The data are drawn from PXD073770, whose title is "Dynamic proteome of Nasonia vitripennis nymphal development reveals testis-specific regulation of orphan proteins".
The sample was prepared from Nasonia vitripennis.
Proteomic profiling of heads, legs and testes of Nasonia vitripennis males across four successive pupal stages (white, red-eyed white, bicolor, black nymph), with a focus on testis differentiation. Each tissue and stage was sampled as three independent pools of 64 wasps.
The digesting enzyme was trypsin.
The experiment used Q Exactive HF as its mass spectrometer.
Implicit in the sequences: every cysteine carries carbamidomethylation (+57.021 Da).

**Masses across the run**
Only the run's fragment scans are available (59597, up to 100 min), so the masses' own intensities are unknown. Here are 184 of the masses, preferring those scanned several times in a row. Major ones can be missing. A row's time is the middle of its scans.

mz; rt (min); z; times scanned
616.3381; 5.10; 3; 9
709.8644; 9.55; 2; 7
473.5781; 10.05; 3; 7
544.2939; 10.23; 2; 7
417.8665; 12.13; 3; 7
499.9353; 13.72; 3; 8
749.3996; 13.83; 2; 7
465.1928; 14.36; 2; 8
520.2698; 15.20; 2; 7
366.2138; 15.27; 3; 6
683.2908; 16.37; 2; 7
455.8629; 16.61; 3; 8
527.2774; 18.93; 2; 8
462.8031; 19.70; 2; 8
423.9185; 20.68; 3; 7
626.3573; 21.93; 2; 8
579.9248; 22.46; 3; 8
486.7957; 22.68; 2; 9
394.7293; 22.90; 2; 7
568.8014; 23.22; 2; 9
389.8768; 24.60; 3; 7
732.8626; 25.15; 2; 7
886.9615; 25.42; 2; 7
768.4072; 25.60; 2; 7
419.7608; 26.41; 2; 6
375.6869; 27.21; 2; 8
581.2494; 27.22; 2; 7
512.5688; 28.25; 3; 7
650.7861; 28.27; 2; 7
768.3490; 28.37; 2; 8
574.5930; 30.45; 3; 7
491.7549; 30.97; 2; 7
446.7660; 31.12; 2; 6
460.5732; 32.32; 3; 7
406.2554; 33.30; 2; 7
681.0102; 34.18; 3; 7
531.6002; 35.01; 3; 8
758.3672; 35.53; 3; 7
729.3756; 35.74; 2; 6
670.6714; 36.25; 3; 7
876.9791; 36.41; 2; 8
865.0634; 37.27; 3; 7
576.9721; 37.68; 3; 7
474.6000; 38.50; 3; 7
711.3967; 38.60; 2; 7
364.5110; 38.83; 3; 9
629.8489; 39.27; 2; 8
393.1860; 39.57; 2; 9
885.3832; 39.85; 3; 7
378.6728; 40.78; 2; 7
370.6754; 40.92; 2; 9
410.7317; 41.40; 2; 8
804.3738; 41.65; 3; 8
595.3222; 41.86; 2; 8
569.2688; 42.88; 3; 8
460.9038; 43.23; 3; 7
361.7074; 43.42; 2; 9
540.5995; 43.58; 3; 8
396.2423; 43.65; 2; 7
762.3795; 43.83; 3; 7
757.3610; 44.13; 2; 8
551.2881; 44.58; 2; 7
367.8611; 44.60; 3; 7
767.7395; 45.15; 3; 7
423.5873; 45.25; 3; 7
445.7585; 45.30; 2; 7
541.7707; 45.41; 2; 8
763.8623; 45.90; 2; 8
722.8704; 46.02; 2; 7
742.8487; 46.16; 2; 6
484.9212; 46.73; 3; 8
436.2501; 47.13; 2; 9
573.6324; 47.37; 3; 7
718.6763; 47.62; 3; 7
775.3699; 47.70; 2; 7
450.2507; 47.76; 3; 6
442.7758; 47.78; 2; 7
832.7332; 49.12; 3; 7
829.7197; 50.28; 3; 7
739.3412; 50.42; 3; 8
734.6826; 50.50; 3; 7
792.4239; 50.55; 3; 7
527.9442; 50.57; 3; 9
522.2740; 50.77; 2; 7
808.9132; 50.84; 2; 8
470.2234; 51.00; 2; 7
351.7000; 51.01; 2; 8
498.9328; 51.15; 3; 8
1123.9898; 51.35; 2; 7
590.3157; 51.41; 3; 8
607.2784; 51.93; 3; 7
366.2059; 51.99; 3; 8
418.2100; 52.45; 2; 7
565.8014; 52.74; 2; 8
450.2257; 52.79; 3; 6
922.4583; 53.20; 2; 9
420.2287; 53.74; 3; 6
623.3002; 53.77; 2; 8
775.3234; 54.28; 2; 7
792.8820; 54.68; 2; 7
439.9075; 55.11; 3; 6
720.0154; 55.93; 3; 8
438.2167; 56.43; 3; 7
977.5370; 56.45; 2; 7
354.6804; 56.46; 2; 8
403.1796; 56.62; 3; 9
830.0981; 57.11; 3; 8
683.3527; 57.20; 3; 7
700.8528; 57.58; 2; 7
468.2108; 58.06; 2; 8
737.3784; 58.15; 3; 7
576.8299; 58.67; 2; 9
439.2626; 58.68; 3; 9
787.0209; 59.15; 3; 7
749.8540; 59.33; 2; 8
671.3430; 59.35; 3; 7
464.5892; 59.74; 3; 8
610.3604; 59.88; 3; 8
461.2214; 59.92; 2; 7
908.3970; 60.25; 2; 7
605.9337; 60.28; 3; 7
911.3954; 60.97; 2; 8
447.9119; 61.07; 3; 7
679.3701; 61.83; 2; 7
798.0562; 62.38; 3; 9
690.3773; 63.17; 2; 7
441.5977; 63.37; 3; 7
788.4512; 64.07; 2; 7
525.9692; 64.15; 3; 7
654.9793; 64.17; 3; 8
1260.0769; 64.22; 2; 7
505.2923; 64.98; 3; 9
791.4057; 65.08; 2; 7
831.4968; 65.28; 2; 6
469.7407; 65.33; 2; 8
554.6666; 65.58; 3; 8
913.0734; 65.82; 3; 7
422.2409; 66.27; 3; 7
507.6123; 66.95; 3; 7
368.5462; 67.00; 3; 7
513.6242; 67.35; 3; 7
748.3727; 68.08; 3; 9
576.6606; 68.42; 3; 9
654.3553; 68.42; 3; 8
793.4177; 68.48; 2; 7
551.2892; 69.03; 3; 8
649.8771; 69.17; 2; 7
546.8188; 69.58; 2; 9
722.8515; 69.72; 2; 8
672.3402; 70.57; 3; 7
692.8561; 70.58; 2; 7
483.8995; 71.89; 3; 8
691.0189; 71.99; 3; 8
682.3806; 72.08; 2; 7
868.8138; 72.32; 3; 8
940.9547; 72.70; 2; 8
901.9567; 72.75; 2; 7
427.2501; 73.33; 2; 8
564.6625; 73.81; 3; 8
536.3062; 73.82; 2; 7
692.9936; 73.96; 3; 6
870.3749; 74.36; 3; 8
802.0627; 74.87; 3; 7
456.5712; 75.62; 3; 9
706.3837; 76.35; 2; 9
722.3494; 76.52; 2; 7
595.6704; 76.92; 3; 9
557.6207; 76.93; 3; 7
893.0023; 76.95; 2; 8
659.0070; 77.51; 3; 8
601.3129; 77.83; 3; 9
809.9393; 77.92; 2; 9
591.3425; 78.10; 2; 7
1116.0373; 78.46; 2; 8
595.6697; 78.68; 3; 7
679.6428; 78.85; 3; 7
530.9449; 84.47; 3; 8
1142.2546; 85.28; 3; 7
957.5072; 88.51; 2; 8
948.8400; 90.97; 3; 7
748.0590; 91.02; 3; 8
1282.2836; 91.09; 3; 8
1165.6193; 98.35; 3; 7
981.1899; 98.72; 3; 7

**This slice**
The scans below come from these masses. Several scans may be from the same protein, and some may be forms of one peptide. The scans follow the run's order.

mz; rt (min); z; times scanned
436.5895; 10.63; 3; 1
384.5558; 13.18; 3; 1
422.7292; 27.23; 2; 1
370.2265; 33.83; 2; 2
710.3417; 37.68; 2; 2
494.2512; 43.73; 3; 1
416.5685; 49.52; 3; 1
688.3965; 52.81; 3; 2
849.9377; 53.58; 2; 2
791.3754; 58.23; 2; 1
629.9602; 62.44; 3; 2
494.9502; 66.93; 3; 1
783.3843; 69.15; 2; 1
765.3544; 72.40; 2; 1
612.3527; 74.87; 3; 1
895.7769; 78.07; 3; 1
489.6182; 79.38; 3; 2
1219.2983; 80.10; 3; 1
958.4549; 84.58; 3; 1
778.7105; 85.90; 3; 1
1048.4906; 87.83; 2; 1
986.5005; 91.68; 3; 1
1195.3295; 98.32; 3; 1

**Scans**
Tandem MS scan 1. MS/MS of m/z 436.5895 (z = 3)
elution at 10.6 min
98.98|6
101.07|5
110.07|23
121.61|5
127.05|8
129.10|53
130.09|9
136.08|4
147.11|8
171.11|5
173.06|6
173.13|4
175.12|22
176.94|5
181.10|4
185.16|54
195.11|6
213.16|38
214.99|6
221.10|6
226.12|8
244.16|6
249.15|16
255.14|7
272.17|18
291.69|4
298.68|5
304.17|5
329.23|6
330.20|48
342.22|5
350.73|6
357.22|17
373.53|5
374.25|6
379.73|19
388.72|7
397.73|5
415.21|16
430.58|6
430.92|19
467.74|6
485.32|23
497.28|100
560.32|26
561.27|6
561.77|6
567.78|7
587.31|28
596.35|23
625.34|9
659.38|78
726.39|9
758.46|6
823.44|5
Top hit: RSIKPTQPQPR
Reliability: high
Peak assignments:
ion	m/z
y4+	497.28
b4+	485.32
y1+	175.12
precursor-NH3+++	430.92
y2+	272.17
b3+	357.22
y4++	249.15
y6+	726.39
y5+	625.34
y2-NH3+	255.14
a3+	329.23
precursor-H2O+++	430.58
y7+	823.44
imm(Q)	101.07
b6++	342.22
b7-NH3++	397.73
b5++	291.69

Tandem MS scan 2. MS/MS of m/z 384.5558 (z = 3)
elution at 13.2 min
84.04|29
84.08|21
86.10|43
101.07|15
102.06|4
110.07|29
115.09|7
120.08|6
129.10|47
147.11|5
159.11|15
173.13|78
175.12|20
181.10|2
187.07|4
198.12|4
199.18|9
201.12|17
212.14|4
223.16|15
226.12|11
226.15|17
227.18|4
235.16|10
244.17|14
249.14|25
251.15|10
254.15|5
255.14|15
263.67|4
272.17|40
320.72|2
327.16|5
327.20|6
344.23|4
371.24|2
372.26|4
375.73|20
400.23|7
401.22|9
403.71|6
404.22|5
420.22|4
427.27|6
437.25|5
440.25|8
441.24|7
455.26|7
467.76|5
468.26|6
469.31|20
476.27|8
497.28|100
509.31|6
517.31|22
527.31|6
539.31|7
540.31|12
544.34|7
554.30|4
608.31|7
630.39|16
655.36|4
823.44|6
Relative to scan 1, this peptide measures about 156.10 Da lighter. Shared peaks include scan 1's y1+, y2+, y4+, y4++ and y7+. Moved by the same mass: that scan's b3+ to 201.12 (b2+ here).
Top hit: SIKPTQPQPR
Reliability: high
Peak assignments:
ion	m/z
y4+	497.28
a2+	173.13
imm(L/I)	86.10
y2+	272.17
imm(Q-NH3)	84.04
y4++	249.14
imm(K-NH3)	84.08
y1+	175.12
int(KP)	226.15
b2+	201.12
imm(Q)	101.07
y2-NH3+	255.14
int(QP)	226.12
y8++	476.27
y5-NH3+	608.31
y3+	400.23
int(KPTQ)	455.26
int(KPT)	327.20
y7+	823.44
b5+	527.31
b5-H2O+	509.31
y8-NH3++ M+1	468.26
y7-NH3++	403.71
y8-NH3++	467.76
int(PTQ)	327.16
int(QP-CO)	198.12

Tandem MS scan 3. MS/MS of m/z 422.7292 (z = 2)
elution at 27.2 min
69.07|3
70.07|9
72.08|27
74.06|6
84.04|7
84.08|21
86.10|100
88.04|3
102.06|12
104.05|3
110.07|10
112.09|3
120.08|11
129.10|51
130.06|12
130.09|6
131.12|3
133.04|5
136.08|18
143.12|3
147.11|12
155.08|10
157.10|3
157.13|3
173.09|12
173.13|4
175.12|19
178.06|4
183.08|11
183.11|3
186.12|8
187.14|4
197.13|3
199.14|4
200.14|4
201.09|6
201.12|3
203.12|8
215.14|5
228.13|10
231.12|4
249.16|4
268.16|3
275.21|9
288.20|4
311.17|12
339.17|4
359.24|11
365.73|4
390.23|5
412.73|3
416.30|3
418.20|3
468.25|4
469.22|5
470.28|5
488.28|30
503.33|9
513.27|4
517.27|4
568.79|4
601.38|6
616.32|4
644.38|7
Top hit: EAGVEALR
Reliability: high
Peak assignments:
ion	m/z
imm(L/I)	86.10
int(GV-CO)	129.10
y4+	488.28
imm(V)	72.08
y1+	175.12
a2+	173.09
a1+	102.06
y3+	359.24
b2-H2O+	183.08
int(AGV)	228.13
y6+	644.38
imm(E-H2O)	84.04
b2+	201.09
y4-H2O+	470.28
y2+	288.20
b4-H2O+	339.17
int(GV)	157.10
imm(R-NH3)	112.09

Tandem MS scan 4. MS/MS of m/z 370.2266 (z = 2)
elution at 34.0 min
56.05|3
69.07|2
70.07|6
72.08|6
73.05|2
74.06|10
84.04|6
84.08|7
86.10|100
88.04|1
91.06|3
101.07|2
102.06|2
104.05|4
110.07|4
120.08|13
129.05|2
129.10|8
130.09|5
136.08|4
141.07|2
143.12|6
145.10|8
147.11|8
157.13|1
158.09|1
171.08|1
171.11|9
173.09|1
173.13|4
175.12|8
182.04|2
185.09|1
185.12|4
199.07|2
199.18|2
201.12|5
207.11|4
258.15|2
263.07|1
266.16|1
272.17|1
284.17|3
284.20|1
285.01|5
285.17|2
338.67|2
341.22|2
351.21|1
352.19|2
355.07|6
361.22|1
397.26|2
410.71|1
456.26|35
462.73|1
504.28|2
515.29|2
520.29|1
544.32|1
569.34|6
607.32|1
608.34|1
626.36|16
Top hit: LGISPPR
Reliability: high
Peak assignments:
ion	m/z
imm(L/I)	86.10
y4+	456.26
y6+	626.36
b2+	171.11
y1+	175.12
y5+	569.34
a2+	143.12
imm(P)	70.07
int(IS)	201.12
int(IS-CO)	173.13
y3-NH3+	352.19
int(GIS)	258.15
y5++	285.17
precursor-H2O++	361.22
y2+	272.17
b3+	284.20
y1-NH3+	158.09
y3-H2O+	351.21
int(SP)	185.09

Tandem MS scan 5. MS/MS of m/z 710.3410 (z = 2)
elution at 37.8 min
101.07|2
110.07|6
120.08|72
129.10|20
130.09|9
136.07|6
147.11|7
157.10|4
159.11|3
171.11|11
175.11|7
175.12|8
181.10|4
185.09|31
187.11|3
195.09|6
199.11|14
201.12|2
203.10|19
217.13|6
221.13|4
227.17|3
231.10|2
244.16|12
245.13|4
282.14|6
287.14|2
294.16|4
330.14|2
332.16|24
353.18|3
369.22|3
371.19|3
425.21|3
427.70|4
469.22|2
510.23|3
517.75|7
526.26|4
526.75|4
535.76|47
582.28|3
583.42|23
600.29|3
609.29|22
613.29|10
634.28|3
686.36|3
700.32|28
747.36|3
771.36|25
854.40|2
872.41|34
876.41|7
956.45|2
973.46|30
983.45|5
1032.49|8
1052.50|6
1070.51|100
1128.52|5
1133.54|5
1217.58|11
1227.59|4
Top hit: TTFPTTASSTSYR
Reliability: high
Peak assignments:
ion	m/z
y10+	1070.51
imm(F)	120.08
y10++	535.76
y8+	872.41
b2-H2O+	185.09
y9+	973.46
y6+	700.32
y7+	771.36
b3-H2O+	332.16
y11++	609.29
b2+	203.10
int(PT)	199.11
int(PT-CO)	171.11
y11+	1217.58
y5+	613.29
y1+	175.12
b9-H2O+	876.41
a2+	175.11
imm(Y)	136.07
y10-H2O+	1052.50
int(FP-CO)	217.13
y10-H2O++	526.75
y8-H2O++	427.70
int(PT-H2O)	181.10
y4+	526.26
int(FP)	245.13
int(PTTA)	371.19
y3+	425.21
y8-H2O+	854.40

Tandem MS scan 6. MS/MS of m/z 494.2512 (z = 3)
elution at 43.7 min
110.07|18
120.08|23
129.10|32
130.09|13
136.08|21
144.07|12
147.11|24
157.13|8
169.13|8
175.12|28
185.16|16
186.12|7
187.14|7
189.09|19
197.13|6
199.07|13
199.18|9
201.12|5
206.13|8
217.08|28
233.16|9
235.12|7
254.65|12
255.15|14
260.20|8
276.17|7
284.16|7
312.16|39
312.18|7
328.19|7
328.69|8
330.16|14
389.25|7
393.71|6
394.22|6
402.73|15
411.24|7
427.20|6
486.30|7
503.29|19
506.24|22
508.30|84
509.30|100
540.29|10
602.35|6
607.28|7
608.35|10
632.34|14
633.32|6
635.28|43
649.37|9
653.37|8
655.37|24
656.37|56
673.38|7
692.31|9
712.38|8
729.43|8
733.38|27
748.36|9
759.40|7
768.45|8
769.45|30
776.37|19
Top hit: RAYDEITENLTR
Reliability: high
Peak assignments:
ion	m/z
b5+	635.28
y1+	175.12
y6+	733.38
b4+	506.24
imm(Y)	136.08
y4+	503.29
y5+	632.34
b6+	748.36
a5+	607.28
y2+	276.17
y3-H2O++	186.12
y3+	389.25
Another precursor seems to contribute: DTLFPHVR (2+, m/z 492.77): b2+ 217.08, b3+ 330.16, y3+ 411.24, y4+ 508.30, y5+ 655.37, y6+ 768.45

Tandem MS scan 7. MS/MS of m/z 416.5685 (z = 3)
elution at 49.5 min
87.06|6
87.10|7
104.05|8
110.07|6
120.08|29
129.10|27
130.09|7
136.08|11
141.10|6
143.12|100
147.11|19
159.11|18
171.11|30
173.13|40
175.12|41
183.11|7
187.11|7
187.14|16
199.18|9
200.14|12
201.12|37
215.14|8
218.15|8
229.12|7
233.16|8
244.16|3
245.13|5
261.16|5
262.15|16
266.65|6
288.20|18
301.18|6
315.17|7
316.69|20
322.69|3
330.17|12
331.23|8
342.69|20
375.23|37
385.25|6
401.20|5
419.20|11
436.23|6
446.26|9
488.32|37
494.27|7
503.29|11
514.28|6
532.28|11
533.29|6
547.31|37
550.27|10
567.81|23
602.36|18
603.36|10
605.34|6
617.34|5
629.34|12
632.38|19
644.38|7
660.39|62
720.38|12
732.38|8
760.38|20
Top hit: IFRDPMIISR
Reliability: high
Peak assignments:
ion	m/z
y1+	175.12
y4+	488.32
y3+	375.23
imm(F)	120.08
y9++	567.81
b6+	760.38
y2+	262.15
b5+	629.34
int(FRD)	419.20
imm(M)	104.05
a2+	233.16
a6+	732.38
y8++	494.27
b5++	315.17
b4++	266.65
y5-H2O++	301.18
b2+	261.16
y2-NH3+	245.13
Another precursor seems to contribute: GIITDLAK (2+, m/z 415.75): y1+ 147.11, b2+ 171.11, y2+ 218.15, y3+ 331.23, y4+ 446.26, y5+ 547.31, y6+ 660.39

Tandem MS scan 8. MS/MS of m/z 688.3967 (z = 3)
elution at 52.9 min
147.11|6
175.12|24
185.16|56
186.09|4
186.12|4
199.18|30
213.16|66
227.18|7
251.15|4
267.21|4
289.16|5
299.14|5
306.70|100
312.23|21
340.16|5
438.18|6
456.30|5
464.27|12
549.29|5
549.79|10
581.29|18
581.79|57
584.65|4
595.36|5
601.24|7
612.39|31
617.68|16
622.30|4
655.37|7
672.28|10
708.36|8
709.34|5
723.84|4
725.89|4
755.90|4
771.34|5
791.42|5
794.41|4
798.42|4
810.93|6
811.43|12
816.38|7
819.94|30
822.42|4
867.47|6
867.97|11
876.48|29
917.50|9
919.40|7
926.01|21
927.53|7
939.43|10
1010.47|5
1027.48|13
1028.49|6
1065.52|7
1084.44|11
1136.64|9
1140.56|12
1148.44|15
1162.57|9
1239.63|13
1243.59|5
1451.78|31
Top hit: VLVLGATNRPDSLDPALRR
Reliability: fairly high
Peak assignments:
ion	m/z
y5++	306.70
b2+	213.16
a2+	185.16
y5+	612.39
b14+	1451.78
y15++	819.94
y16++	876.48
y1+	175.12
y17++	926.01
b3+	312.23
y17+++	617.68
y8++	464.27
y15-NH3++	811.43
y16-NH3++	867.97
y17-NH3++	917.50
b11+	1136.64
y18+++	655.37
y8+	927.53
y16-H2O++	867.47
y15-H2O++	810.93
y14++	791.42
y5-NH3+	595.36
y16+++	584.65
y13++	755.90
Another precursor seems to contribute: LIDDM[Oxidation]VAYCMK (2+, m/z 687.81): y1+ 147.11, b2+ 227.18, y3+ 438.18, y4+ 601.24, y5+ 672.28, y9+ 1148.44

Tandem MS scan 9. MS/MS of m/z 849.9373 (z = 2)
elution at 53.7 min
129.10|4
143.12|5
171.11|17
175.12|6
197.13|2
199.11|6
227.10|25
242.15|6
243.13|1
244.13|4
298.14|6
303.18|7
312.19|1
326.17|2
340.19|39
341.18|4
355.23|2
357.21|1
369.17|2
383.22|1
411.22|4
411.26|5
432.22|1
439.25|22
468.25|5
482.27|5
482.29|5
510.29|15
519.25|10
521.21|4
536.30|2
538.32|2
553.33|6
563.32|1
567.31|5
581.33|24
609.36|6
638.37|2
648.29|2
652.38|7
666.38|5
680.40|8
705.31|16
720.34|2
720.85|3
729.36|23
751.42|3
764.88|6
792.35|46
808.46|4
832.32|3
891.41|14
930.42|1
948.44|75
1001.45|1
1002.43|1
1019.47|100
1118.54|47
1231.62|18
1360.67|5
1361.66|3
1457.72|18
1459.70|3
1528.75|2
Top hit: VAAPELVAGVSGESEQR
Reliability: high
Peak assignments:
ion	m/z
y10+	1019.47
y9+	948.44
y11+	1118.54
y7+	792.35
int(PEL)	340.19
int(PE)	227.10
b6+	581.33
y14++	729.36
int(PELV)	439.25
y12+	1231.62
y14+	1457.72
b2+	171.11
y6+	705.31
int(PELVA)	510.29
y8+	891.41
y4+	519.25
b7+	680.40
y2+	303.18
a6+	553.33
b3+	242.15
int(APE)	298.14
int(PE-CO)	199.11
y1+	175.12
y15++	764.88
b5+	468.25
y13+	1360.67
int(PELVAG)	567.31
a2+	143.12
b9+	808.46
int(GVS)	244.13
y14-NH3++	720.85
y5+	648.29
y15+	1528.75
b6-H2O+	563.32
y9-H2O+	930.42
y3+	432.22
int(EL)	243.13

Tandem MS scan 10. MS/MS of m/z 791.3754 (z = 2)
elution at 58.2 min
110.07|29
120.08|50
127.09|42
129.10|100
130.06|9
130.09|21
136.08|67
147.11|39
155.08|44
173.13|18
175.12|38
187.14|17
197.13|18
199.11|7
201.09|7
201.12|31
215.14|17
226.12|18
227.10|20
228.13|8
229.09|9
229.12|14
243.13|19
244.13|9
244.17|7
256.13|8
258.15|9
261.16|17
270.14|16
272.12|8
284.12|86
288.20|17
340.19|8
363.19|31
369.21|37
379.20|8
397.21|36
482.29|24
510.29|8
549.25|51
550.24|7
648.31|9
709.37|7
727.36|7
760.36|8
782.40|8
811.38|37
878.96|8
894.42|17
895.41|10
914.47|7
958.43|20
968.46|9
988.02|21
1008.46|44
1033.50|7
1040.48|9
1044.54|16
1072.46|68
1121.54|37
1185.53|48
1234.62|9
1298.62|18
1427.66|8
Top hit: GPELLNM[Oxidation]YVGESEK
Reliability: high
Peak assignments:
ion	m/z
y1-H2O+	129.10
b3+	284.12
y9+	1072.46
imm(Y)	136.08
y5+	549.25
y10+	1185.53
y9-CH4SO+	1008.46
b2+	155.08
a2+	127.09
y1+	147.11
y7+	811.38
a4+	369.21
y10-CH4SO+	1121.54
b4+	397.21
y3+	363.19
a5+	482.29
y1-NH3+	130.09
int(PE)	227.10
int(EL)	243.13
y11+	1298.62
y8-CH4SO+	894.42
int(EL-CO)	215.14
y2-H2O+	258.15
y6+	648.31
y11-CH4SO+	1234.62
int(PEL)	340.19
b5+	510.29
y12+	1427.66
b4-H2O+	379.20
int(LN)	228.13
a3+	256.13
int(PE-CO)	199.11
b9+	1033.50

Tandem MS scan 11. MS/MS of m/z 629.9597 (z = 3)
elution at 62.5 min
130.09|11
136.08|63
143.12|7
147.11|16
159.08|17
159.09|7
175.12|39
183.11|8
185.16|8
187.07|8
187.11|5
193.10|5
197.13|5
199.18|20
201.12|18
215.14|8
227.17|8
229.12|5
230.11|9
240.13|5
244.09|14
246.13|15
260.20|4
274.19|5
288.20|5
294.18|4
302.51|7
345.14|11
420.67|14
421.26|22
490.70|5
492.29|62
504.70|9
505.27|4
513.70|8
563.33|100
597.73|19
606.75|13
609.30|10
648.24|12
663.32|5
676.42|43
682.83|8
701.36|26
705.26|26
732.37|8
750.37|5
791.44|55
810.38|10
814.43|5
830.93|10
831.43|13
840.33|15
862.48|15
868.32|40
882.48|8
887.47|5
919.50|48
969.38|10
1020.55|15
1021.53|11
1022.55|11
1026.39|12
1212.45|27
Top hit: SDRCEGYTGADLAAFVR
Reliability: high
Peak assignments:
ion	m/z
y5+	563.33
imm(Y)	136.08
y4+	492.29
y7+	791.44
y9+	919.50
y6+	676.42
b7+	868.32
y1+	175.12
b11+	1212.45
b6+	705.26
y3+	421.26
b11-H2O++	597.73
int(DL-CO)	201.12
int(TG)	159.08
a7+	840.33
y8+	862.48
y10+	1020.55
int(GAD)	244.09
b5+	648.24
b9+	1026.39
int(TGAD)	345.14
b8+	969.38
b9-H2O++	504.70
int(TGA)	230.11
int(EG)	187.07
b9++	513.70
y2+	274.19
int(DL)	229.12

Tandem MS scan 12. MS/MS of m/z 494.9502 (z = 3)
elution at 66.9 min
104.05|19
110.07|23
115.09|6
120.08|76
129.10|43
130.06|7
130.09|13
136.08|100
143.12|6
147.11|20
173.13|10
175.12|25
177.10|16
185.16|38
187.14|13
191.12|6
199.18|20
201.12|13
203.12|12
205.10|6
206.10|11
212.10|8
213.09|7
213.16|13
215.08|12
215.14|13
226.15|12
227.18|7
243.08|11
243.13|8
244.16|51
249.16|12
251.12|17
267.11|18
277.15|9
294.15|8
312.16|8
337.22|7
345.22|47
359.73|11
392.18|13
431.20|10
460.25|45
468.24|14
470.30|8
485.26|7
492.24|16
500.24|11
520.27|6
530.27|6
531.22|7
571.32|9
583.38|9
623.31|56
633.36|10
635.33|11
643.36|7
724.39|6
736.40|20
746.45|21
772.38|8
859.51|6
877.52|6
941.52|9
Top hit: VLETVANLLVHM[Oxidation]K
Reliability: high
Peak assignments:
ion	m/z
y1-H2O+	129.10
a2+	185.16
imm(H)	110.07
y1+	147.11
imm(M)	104.05
b2+	213.16
y1-NH3+	130.09
y3+	431.20
y8+	941.52
y10++	571.32
y2+	294.15
y5+	643.36
y4+	530.27
y8-CH4SO+	877.52
Another precursor seems to contribute: LLKDIYLYDGLR (3+, m/z 494.62): y1+ 175.12, b2+ 227.18, y3+ 345.22, y4+ 460.25, b4+ 470.30, b5+ 583.38, y5+ 623.31, y6+ 736.40, b6+ 746.45

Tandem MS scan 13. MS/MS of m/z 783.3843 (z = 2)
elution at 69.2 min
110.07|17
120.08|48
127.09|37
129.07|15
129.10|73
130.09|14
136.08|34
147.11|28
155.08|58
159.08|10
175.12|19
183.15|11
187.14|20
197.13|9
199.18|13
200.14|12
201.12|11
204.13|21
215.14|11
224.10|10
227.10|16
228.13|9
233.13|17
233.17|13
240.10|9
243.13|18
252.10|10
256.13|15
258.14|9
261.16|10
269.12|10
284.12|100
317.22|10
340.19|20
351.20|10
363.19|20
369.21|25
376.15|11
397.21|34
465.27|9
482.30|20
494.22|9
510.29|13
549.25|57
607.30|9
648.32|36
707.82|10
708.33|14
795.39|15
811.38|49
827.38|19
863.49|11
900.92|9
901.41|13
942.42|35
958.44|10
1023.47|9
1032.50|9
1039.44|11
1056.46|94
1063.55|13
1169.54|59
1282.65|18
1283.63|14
Compared with scan 10, this peptide measures about 15.98 Da lighter. Shared peaks include scan 10's b3+, b4+, b5+, y1+, y3+, y5+, y6+ and y7+. Moved by the same mass: scan 10's y9+ to 1056.46, y10+ to 1169.54.
Top hit: GPELLNMYVGESEK
Reliability: fairly high
Peak assignments:
ion	m/z
b3+	284.12
y9+	1056.46
y1-H2O+	129.10
y10+	1169.54
b2+	155.08
y5+	549.25
y7+	811.38
a2+	127.09
y6+	648.32
y8+	942.42
b4+	397.21
imm(Y)	136.08
y1+	147.11
a4+	369.21
a5+	482.30
int(PEL)	340.19
y3+	363.19
int(EL)	243.13
int(PE)	227.10
a3+	256.13
y1-NH3+	130.09
b5+	510.29
b8-NH3+	901.41
int(LN-CO)	200.14
int(EL-CO)	215.14
y9-NH3+	1039.44
y2-H2O+	258.14
int(LN)	228.13
b6-NH3+	607.30

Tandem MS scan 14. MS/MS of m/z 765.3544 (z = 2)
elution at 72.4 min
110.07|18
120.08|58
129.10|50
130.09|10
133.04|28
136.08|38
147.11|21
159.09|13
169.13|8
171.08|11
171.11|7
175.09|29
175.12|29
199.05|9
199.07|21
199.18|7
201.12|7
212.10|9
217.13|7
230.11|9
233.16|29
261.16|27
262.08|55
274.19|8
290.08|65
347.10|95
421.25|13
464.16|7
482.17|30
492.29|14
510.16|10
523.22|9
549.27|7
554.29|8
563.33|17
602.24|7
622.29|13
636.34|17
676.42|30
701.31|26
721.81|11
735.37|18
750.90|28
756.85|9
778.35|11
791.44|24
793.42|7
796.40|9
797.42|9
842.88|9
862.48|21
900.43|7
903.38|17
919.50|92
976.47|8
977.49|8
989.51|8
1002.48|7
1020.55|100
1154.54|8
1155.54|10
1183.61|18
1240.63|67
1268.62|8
Relative to scan 11, this peptide measures about 358.16 Da lighter. The peaks in common include scan 11's y3+, y4+, y5+, y6+, y7+, y8+, y9+ and y10+. Moved by the same mass: that scan's b5+ to 290.08 (b2+ here), b6+ to 347.10 (b3+ here), b7+ to 510.16 (b4+ here).
Top hit: CEGYTGADLAAFVR
Reliability: high
Peak assignments:
ion	m/z
y10+	1020.55
b3+	347.10
y9+	919.50
y12+	1240.63
b2+	290.08
imm(F)	120.08
a2+	262.08
imm(Y)	136.08
a4+	482.17
y6+	676.42
y1+	175.12
a1+	133.04
y7+	791.44
y8+	862.48
y11+	1183.61
y5+	563.33
y4+	492.29
y3+	421.25
b4+	510.16
int(TGA-H2O)	212.10
int(TGA)	230.11
precursor-NH3++	756.85
y2+	274.19

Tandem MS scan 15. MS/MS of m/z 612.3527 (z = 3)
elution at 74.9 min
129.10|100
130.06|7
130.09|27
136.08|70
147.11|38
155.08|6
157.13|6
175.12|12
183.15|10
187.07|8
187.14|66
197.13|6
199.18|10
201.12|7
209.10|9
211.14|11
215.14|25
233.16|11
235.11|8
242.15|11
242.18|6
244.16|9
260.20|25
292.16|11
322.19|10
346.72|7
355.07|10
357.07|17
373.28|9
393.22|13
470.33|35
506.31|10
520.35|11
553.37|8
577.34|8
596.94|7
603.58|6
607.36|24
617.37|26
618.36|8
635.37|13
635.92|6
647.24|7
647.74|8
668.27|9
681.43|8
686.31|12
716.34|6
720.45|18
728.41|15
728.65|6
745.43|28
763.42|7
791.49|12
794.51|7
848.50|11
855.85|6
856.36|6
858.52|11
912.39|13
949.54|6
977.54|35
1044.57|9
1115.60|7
Top hit: TLLAHAIAGELQM[Oxidation]PLLK
Reliability: high
Peak assignments:
ion	m/z
y1-H2O+	129.10
y3++	187.14
y1+	147.11
y4+	470.33
b10+	977.54
y6+	745.43
y1-NH3+	130.09
y5+	617.37
y2+	260.20
b2+	215.14
b6+	607.36
b7+	720.45
y6-NH3+	728.41
int(LAHA)	393.22
b8+	791.49
int(PL)	211.14
b9+	848.50
y7+	858.52
int(LQ)	242.15
int(PL-CO)	183.15
int(LAH)	322.19
y3+	373.28
y9+	1044.57
int(AH)	209.10
y6-CH4SO+	681.43
y5-CH4SO+	553.37
int(GE)	187.07
y10+	1115.60
y7-CH4SO+	794.51
b2-H2O+	197.13
y2-H2O+	242.18

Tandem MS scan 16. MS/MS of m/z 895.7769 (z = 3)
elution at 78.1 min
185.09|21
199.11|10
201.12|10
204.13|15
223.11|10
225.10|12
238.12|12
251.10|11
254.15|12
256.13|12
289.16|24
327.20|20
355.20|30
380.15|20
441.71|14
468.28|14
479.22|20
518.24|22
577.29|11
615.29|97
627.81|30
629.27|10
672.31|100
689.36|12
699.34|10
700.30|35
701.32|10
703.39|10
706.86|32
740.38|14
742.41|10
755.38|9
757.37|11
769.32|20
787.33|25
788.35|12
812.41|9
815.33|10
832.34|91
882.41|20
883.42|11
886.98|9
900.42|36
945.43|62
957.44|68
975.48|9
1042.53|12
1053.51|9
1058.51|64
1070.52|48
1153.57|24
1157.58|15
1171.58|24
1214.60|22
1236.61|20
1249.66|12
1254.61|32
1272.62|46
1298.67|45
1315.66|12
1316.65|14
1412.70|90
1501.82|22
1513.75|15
Top hit: HSEQFASLGLTTPTGVLLCGPPGCGK isolated at M+1
Reliability: high
Peak assignments:
ion	m/z
y7+	672.31
y6+	615.29
y8+	832.34
y14+	1412.70
b9+	957.44
y10+	1058.51
y9+	945.43
b10+	1070.52
b12+	1272.62
b8+	900.42
b6+	700.30
b12-H2O+	1254.61
y14++	706.86
int(PTGV)	355.20
b12-H2O++	627.81
b7+	787.33
b11-H2O+	1153.57
b11+	1171.58
y5+	518.24
y12+	1214.60
b9++	479.22
b8-H2O+	882.41
b7-H2O+	769.32
y11+	1157.58
y15+	1513.75
y2+	204.13
int(PTGVL)	468.28
b8-H2O++	441.71
b2+	225.10
y13+	1315.66
a10+	1042.53
int(PTG-H2O)	238.12
int(PTG)	256.13
b11-H2O++	577.29
y15++	757.37
int(TP)	199.11
int(SL)	201.12
b5+	629.27
b10-NH3+	1053.51
b15-H2O++	755.38

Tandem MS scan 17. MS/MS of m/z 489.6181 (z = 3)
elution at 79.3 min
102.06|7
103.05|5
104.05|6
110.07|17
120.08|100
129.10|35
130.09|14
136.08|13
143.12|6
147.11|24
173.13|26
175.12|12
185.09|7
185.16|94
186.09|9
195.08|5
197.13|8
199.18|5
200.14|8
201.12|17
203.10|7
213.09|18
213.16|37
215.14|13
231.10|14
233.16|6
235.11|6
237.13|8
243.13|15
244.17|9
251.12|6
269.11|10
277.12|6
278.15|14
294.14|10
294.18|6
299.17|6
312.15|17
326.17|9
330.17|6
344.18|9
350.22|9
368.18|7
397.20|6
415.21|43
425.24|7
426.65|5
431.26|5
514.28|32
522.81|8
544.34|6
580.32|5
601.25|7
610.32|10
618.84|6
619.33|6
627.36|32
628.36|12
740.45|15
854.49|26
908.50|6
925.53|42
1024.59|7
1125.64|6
Relative to scan 12, this peptide measures about 16.00 Da lighter. The peaks in common include scan 12's b2+ and y1+. Moved by the same mass: scan 12's y2+ to 278.15, y3+ to 415.21, y4+ to 514.28, y5+ to 627.36, y8+ to 925.53.
Top hit: VLETVANLLVHMK
Reliability: high
Peak assignments:
ion	m/z
a2+	185.16
y3+	415.21
y8+	925.53
b2+	213.16
y1-H2O+	129.10
y4+	514.28
y5+	627.36
int(TV-CO)	173.13
y7+	854.49
y1+	147.11
int(ET-H2O)	213.09
imm(H)	110.07
int(TV)	201.12
int(ETV-H2O)	312.15
y6+	740.45
int(LE)	243.13
y1-NH3+	130.09
y2+	278.15
int(ET)	231.10
int(LE-CO)	215.14
int(HM)	269.11
int(AN)	186.09
int(LVH)	350.22
int(LET)	344.18
int(LET-H2O)	326.17
int(VH)	237.13
int(VHM)	368.18
imm(E)	102.06
y9+	1024.59
b4-H2O+	425.24
int(ET-CO)	203.10
y8-NH3+	908.50
imm(M)	104.05
y11-NH3++	619.33
int(ETV)	330.17
y10+	1125.64
y11-H2O++	618.84
y3-H2O+	397.20
int(ANL)	299.17

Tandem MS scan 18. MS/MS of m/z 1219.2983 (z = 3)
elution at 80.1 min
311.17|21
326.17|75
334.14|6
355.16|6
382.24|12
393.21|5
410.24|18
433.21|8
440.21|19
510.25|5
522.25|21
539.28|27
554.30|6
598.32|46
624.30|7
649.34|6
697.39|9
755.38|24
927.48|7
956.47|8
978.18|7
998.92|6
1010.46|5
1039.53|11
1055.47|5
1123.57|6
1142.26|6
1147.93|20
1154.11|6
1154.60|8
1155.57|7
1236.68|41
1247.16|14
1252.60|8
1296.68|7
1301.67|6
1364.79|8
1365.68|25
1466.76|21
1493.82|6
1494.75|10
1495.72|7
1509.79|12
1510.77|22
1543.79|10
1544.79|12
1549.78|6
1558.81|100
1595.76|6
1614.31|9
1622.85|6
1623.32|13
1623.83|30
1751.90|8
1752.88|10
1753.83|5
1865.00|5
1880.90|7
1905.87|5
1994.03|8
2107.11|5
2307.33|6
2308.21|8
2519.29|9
Top hit: VNPVEPSPNEVSVAEIEIEEEKPVLTEVPQEPK isolated at M+1
Reliability: high
Peak assignments:
ion	m/z
y28++	1558.81
int(PVE)	326.17
y5+	598.32
y11+	1236.68
y29++ M+1	1623.83
b5+	539.28
b3+	311.17
b5-NH3+	522.25
y26++	1466.76
int(NPVE)	440.21
b4+	410.24
y22++	1247.16
y29++	1623.32
a4+	382.24
y29-H2O++	1614.31
y6+	697.39
y17+	1994.03
y12+	1364.79
y15+	1751.90
int(PSPNEV)	624.30
y23++	1296.68
y8+	927.48
y20++	1154.11
y14+	1622.85
y28-H2O++	1549.78
y13+	1493.82
y18+	2107.11
y16+	1865.00
int(PVEPS)	510.25
b4-NH3+	393.21

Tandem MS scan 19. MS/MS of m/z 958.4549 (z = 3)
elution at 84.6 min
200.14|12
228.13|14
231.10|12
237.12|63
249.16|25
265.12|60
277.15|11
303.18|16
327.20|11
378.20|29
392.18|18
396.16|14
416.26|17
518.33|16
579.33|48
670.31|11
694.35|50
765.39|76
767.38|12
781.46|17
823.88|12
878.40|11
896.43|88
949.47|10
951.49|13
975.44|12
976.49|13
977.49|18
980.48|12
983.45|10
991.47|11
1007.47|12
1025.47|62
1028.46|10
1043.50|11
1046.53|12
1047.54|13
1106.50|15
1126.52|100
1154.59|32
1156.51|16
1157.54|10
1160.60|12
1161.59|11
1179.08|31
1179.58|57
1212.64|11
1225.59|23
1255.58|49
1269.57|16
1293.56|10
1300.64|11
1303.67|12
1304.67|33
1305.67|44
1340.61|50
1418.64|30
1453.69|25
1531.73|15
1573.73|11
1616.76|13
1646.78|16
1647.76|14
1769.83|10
Top hit: TYLYENEDKVYIDVTEMADYLQR isolated at M+2
Reliability: high
Peak assignments:
ion	m/z
y9+	1126.52
y7+	896.43
y6+	765.39
a2+	237.12
y8+	1025.47
b2+	265.12
y5+	694.35
y11+	1340.61
b10+	1255.58
y4+	579.33
b11+	1418.64
b3+	378.20
y12+	1453.69
int(YL-CO)	249.16
y10+	1225.59
int(YID)	392.18
y3+	416.26
y2+	303.18
b9+	1156.51
b12+	1531.73
y13+	1616.76
y8-H2O+	1007.47
int(TE)	231.10
b13++	823.88
int(YL)	277.15
b5+	670.31
y19-NH3++	1157.54

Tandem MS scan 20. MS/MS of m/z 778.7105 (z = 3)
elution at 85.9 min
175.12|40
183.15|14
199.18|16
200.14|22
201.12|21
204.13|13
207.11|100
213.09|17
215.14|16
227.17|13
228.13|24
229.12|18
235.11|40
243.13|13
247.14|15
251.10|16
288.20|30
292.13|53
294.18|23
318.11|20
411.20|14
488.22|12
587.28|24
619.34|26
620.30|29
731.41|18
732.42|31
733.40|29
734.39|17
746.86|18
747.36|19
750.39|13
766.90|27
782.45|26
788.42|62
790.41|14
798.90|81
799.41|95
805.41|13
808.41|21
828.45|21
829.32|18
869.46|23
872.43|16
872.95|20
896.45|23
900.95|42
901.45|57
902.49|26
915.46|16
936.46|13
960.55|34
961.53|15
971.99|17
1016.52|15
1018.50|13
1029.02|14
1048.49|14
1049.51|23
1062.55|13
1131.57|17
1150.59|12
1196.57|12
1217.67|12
Top hit: EGFATVPDVTWDDIGSLQDIR
Reliability: medium
Peak assignments:
ion	m/z
y7+	788.42
y1+	175.12
y2+	288.20
b6-H2O+	587.28
y6+	731.41
y10+	1131.57
y9+	1016.52
y13-H2O++	750.39
b5-H2O+	488.22

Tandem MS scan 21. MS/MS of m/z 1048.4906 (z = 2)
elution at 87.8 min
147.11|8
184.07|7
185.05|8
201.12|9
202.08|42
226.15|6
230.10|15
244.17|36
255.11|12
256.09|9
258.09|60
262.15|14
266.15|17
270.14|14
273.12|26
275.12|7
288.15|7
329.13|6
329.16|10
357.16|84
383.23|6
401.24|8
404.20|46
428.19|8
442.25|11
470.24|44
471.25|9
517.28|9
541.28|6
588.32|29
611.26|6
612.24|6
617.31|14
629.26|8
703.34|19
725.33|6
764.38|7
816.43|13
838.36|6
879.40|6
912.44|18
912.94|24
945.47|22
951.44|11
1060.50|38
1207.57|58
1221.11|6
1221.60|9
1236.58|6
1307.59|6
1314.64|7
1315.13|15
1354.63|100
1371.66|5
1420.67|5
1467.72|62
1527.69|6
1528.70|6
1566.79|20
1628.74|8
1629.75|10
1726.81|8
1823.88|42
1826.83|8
Top hit: NSAPCVIFFDELDALCPK
Reliability: high
Peak assignments:
ion	m/z
y11+	1354.63
int(PCV)	357.16
y12+	1467.72
int(PC)	258.09
y10+	1207.57
y3+	404.20
int(PCVI)	470.24
b2+	202.08
y15+	1823.88
y9+	1060.50
y2+	244.17
y5+	588.32
b3+	273.12
y15++ M+1	912.94
y8+	945.47
y13+	1566.79
y6+	703.34
y15++	912.44
int(PC-CO)	230.10
int(PCVIF)	617.31
y7+	816.43
b3-H2O+	255.11
y4+	517.28
b3-NH3+	256.09
y14+	1726.81
b2-NH3+	185.05
y1+	147.11
int(APCV)	428.19
int(PCVIFF)	764.38
b2-H2O+	184.07
b6-H2O+	611.26
b7-NH3+	725.33
int(APC)	329.13
b6-NH3+	612.24
y2-H2O+	226.15

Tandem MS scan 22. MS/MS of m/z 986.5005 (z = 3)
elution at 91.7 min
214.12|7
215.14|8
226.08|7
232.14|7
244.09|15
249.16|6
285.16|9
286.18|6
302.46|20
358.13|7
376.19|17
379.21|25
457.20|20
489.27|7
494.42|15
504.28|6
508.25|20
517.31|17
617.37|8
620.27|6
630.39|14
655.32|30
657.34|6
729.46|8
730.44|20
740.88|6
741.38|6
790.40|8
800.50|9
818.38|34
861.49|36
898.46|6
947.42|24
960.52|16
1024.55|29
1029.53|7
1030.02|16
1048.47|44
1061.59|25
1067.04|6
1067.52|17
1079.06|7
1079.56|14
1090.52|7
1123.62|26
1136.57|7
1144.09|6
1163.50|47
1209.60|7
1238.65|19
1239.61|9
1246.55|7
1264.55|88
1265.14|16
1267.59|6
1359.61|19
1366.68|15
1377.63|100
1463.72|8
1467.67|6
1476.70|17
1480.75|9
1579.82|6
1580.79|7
Top hit: unidentified
Several fragments fit a peptide of similar m/z: KIFDLLMYVDQNVLTDTEYFEFGR (3+, m/z 986.15): y3+ 379.21, b4+ 504.28, b5+ 617.37, y5+ 655.32, y6+ 818.38, b7+ 861.49, y7+ 947.42, b8+ 1024.55, y8+ 1048.47, b9+ 1123.62, y9+ 1163.50, b10+ 1238.65, y10+ 1264.55, y11+ 1377.63, y12+ 1476.70, b12+ 1480.75, b13+ 1579.82

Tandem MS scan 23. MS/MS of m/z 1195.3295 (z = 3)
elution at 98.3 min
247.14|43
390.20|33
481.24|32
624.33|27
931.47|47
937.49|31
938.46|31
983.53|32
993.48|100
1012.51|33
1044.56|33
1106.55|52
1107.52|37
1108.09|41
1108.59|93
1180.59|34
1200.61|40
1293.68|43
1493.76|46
Top hit: unknown

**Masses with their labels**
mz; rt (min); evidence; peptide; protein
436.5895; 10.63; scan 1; RSIKPTQPQPR; AAA+ ATPase domain-containing protein (A0A7M7QEI5)
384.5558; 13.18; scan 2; SIKPTQPQPR; AAA+ ATPase domain-containing protein (A0A7M7QEI5)
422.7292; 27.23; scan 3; EAGVEALR; AAA+ ATPase domain-containing protein (A0A7M7QEI5)
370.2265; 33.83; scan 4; LGISPPR; AAA+ ATPase domain-containing protein (A0A7M7QEI5)
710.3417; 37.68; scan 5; TTFPTTASSTSYR; AAA+ ATPase domain-containing protein (A0A7M7QEI5)
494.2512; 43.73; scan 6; RAYDEITENLTR; AAA+ ATPase domain-containing protein (A0A7M7QEI5)
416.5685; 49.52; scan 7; IFRDPMIISR; AAA+ ATPase domain-containing protein (A0A7M7QEI5)
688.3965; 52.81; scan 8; VLVLGATNRPDSLDPALRR; AAA+ ATPase domain-containing protein (A0A7M7QEI5)
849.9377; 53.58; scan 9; VAAPELVAGVSGESEQR; AAA+ ATPase domain-containing protein (A0A7M7QEI5)
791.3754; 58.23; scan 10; GPELLNM[Oxidation]YVGESEK; AAA+ ATPase domain-containing protein (A0A7M7QEI5)
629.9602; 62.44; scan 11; SDRCEGYTGADLAAFVR; AAA+ ATPase domain-containing protein (A0A7M7QEI5)
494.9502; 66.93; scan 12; VLETVANLLVHM[Oxidation]K; AAA+ ATPase domain-containing protein (A0A7M7QEI5)
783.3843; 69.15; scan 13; GPELLNMYVGESEK; AAA+ ATPase domain-containing protein (A0A7M7QEI5)
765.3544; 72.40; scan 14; CEGYTGADLAAFVR; AAA+ ATPase domain-containing protein (A0A7M7QEI5)
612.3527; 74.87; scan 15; TLLAHAIAGELQM[Oxidation]PLLK; AAA+ ATPase domain-containing protein (A0A7M7QEI5)
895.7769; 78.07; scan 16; HSEQFASLGLTTPTGVLLCGPPGCGK isolated at M+1; AAA+ ATPase domain-containing protein (A0A7M7QEI5)
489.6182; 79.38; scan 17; VLETVANLLVHMK; AAA+ ATPase domain-containing protein (A0A7M7QEI5)
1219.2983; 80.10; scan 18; VNPVEPSPNEVSVAEIEIEEEKPVLTEVPQEPK isolated at M+1; AAA+ ATPase domain-containing protein (A0A7M7QEI5)
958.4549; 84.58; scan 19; TYLYENEDKVYIDVTEMADYLQR isolated at M+2; AAA+ ATPase domain-containing protein (A0A7M7QEI5)
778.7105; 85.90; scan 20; EGFATVPDVTWDDIGSLQDIR (uncertain); AAA+ ATPase domain-containing protein (A0A7M7QEI5), if the peptide is right
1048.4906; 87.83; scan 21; NSAPCVIFFDELDALCPK; AAA+ ATPase domain-containing protein (A0A7M7QEI5)
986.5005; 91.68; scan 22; no label; -
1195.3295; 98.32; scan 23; no label; -

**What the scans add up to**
- Scans 1, 2, 3, 4, 5, 6, 7, 8, 9, 10, 11, 12, 13, 14, 15, 16, 17, 18, 19 and 21: 18 peptides of AAA+ ATPase domain-containing protein (A0A7M7QEI5). These scans cover residues 29-39, 49-58, 61-83, 102-113, 175-187, 285-297, 305-311, 324-357, 416-434, 513-545, 760-785, 805-818, 829-846 and 939-963 of its 1033 residues. Scan 20 may belong here too.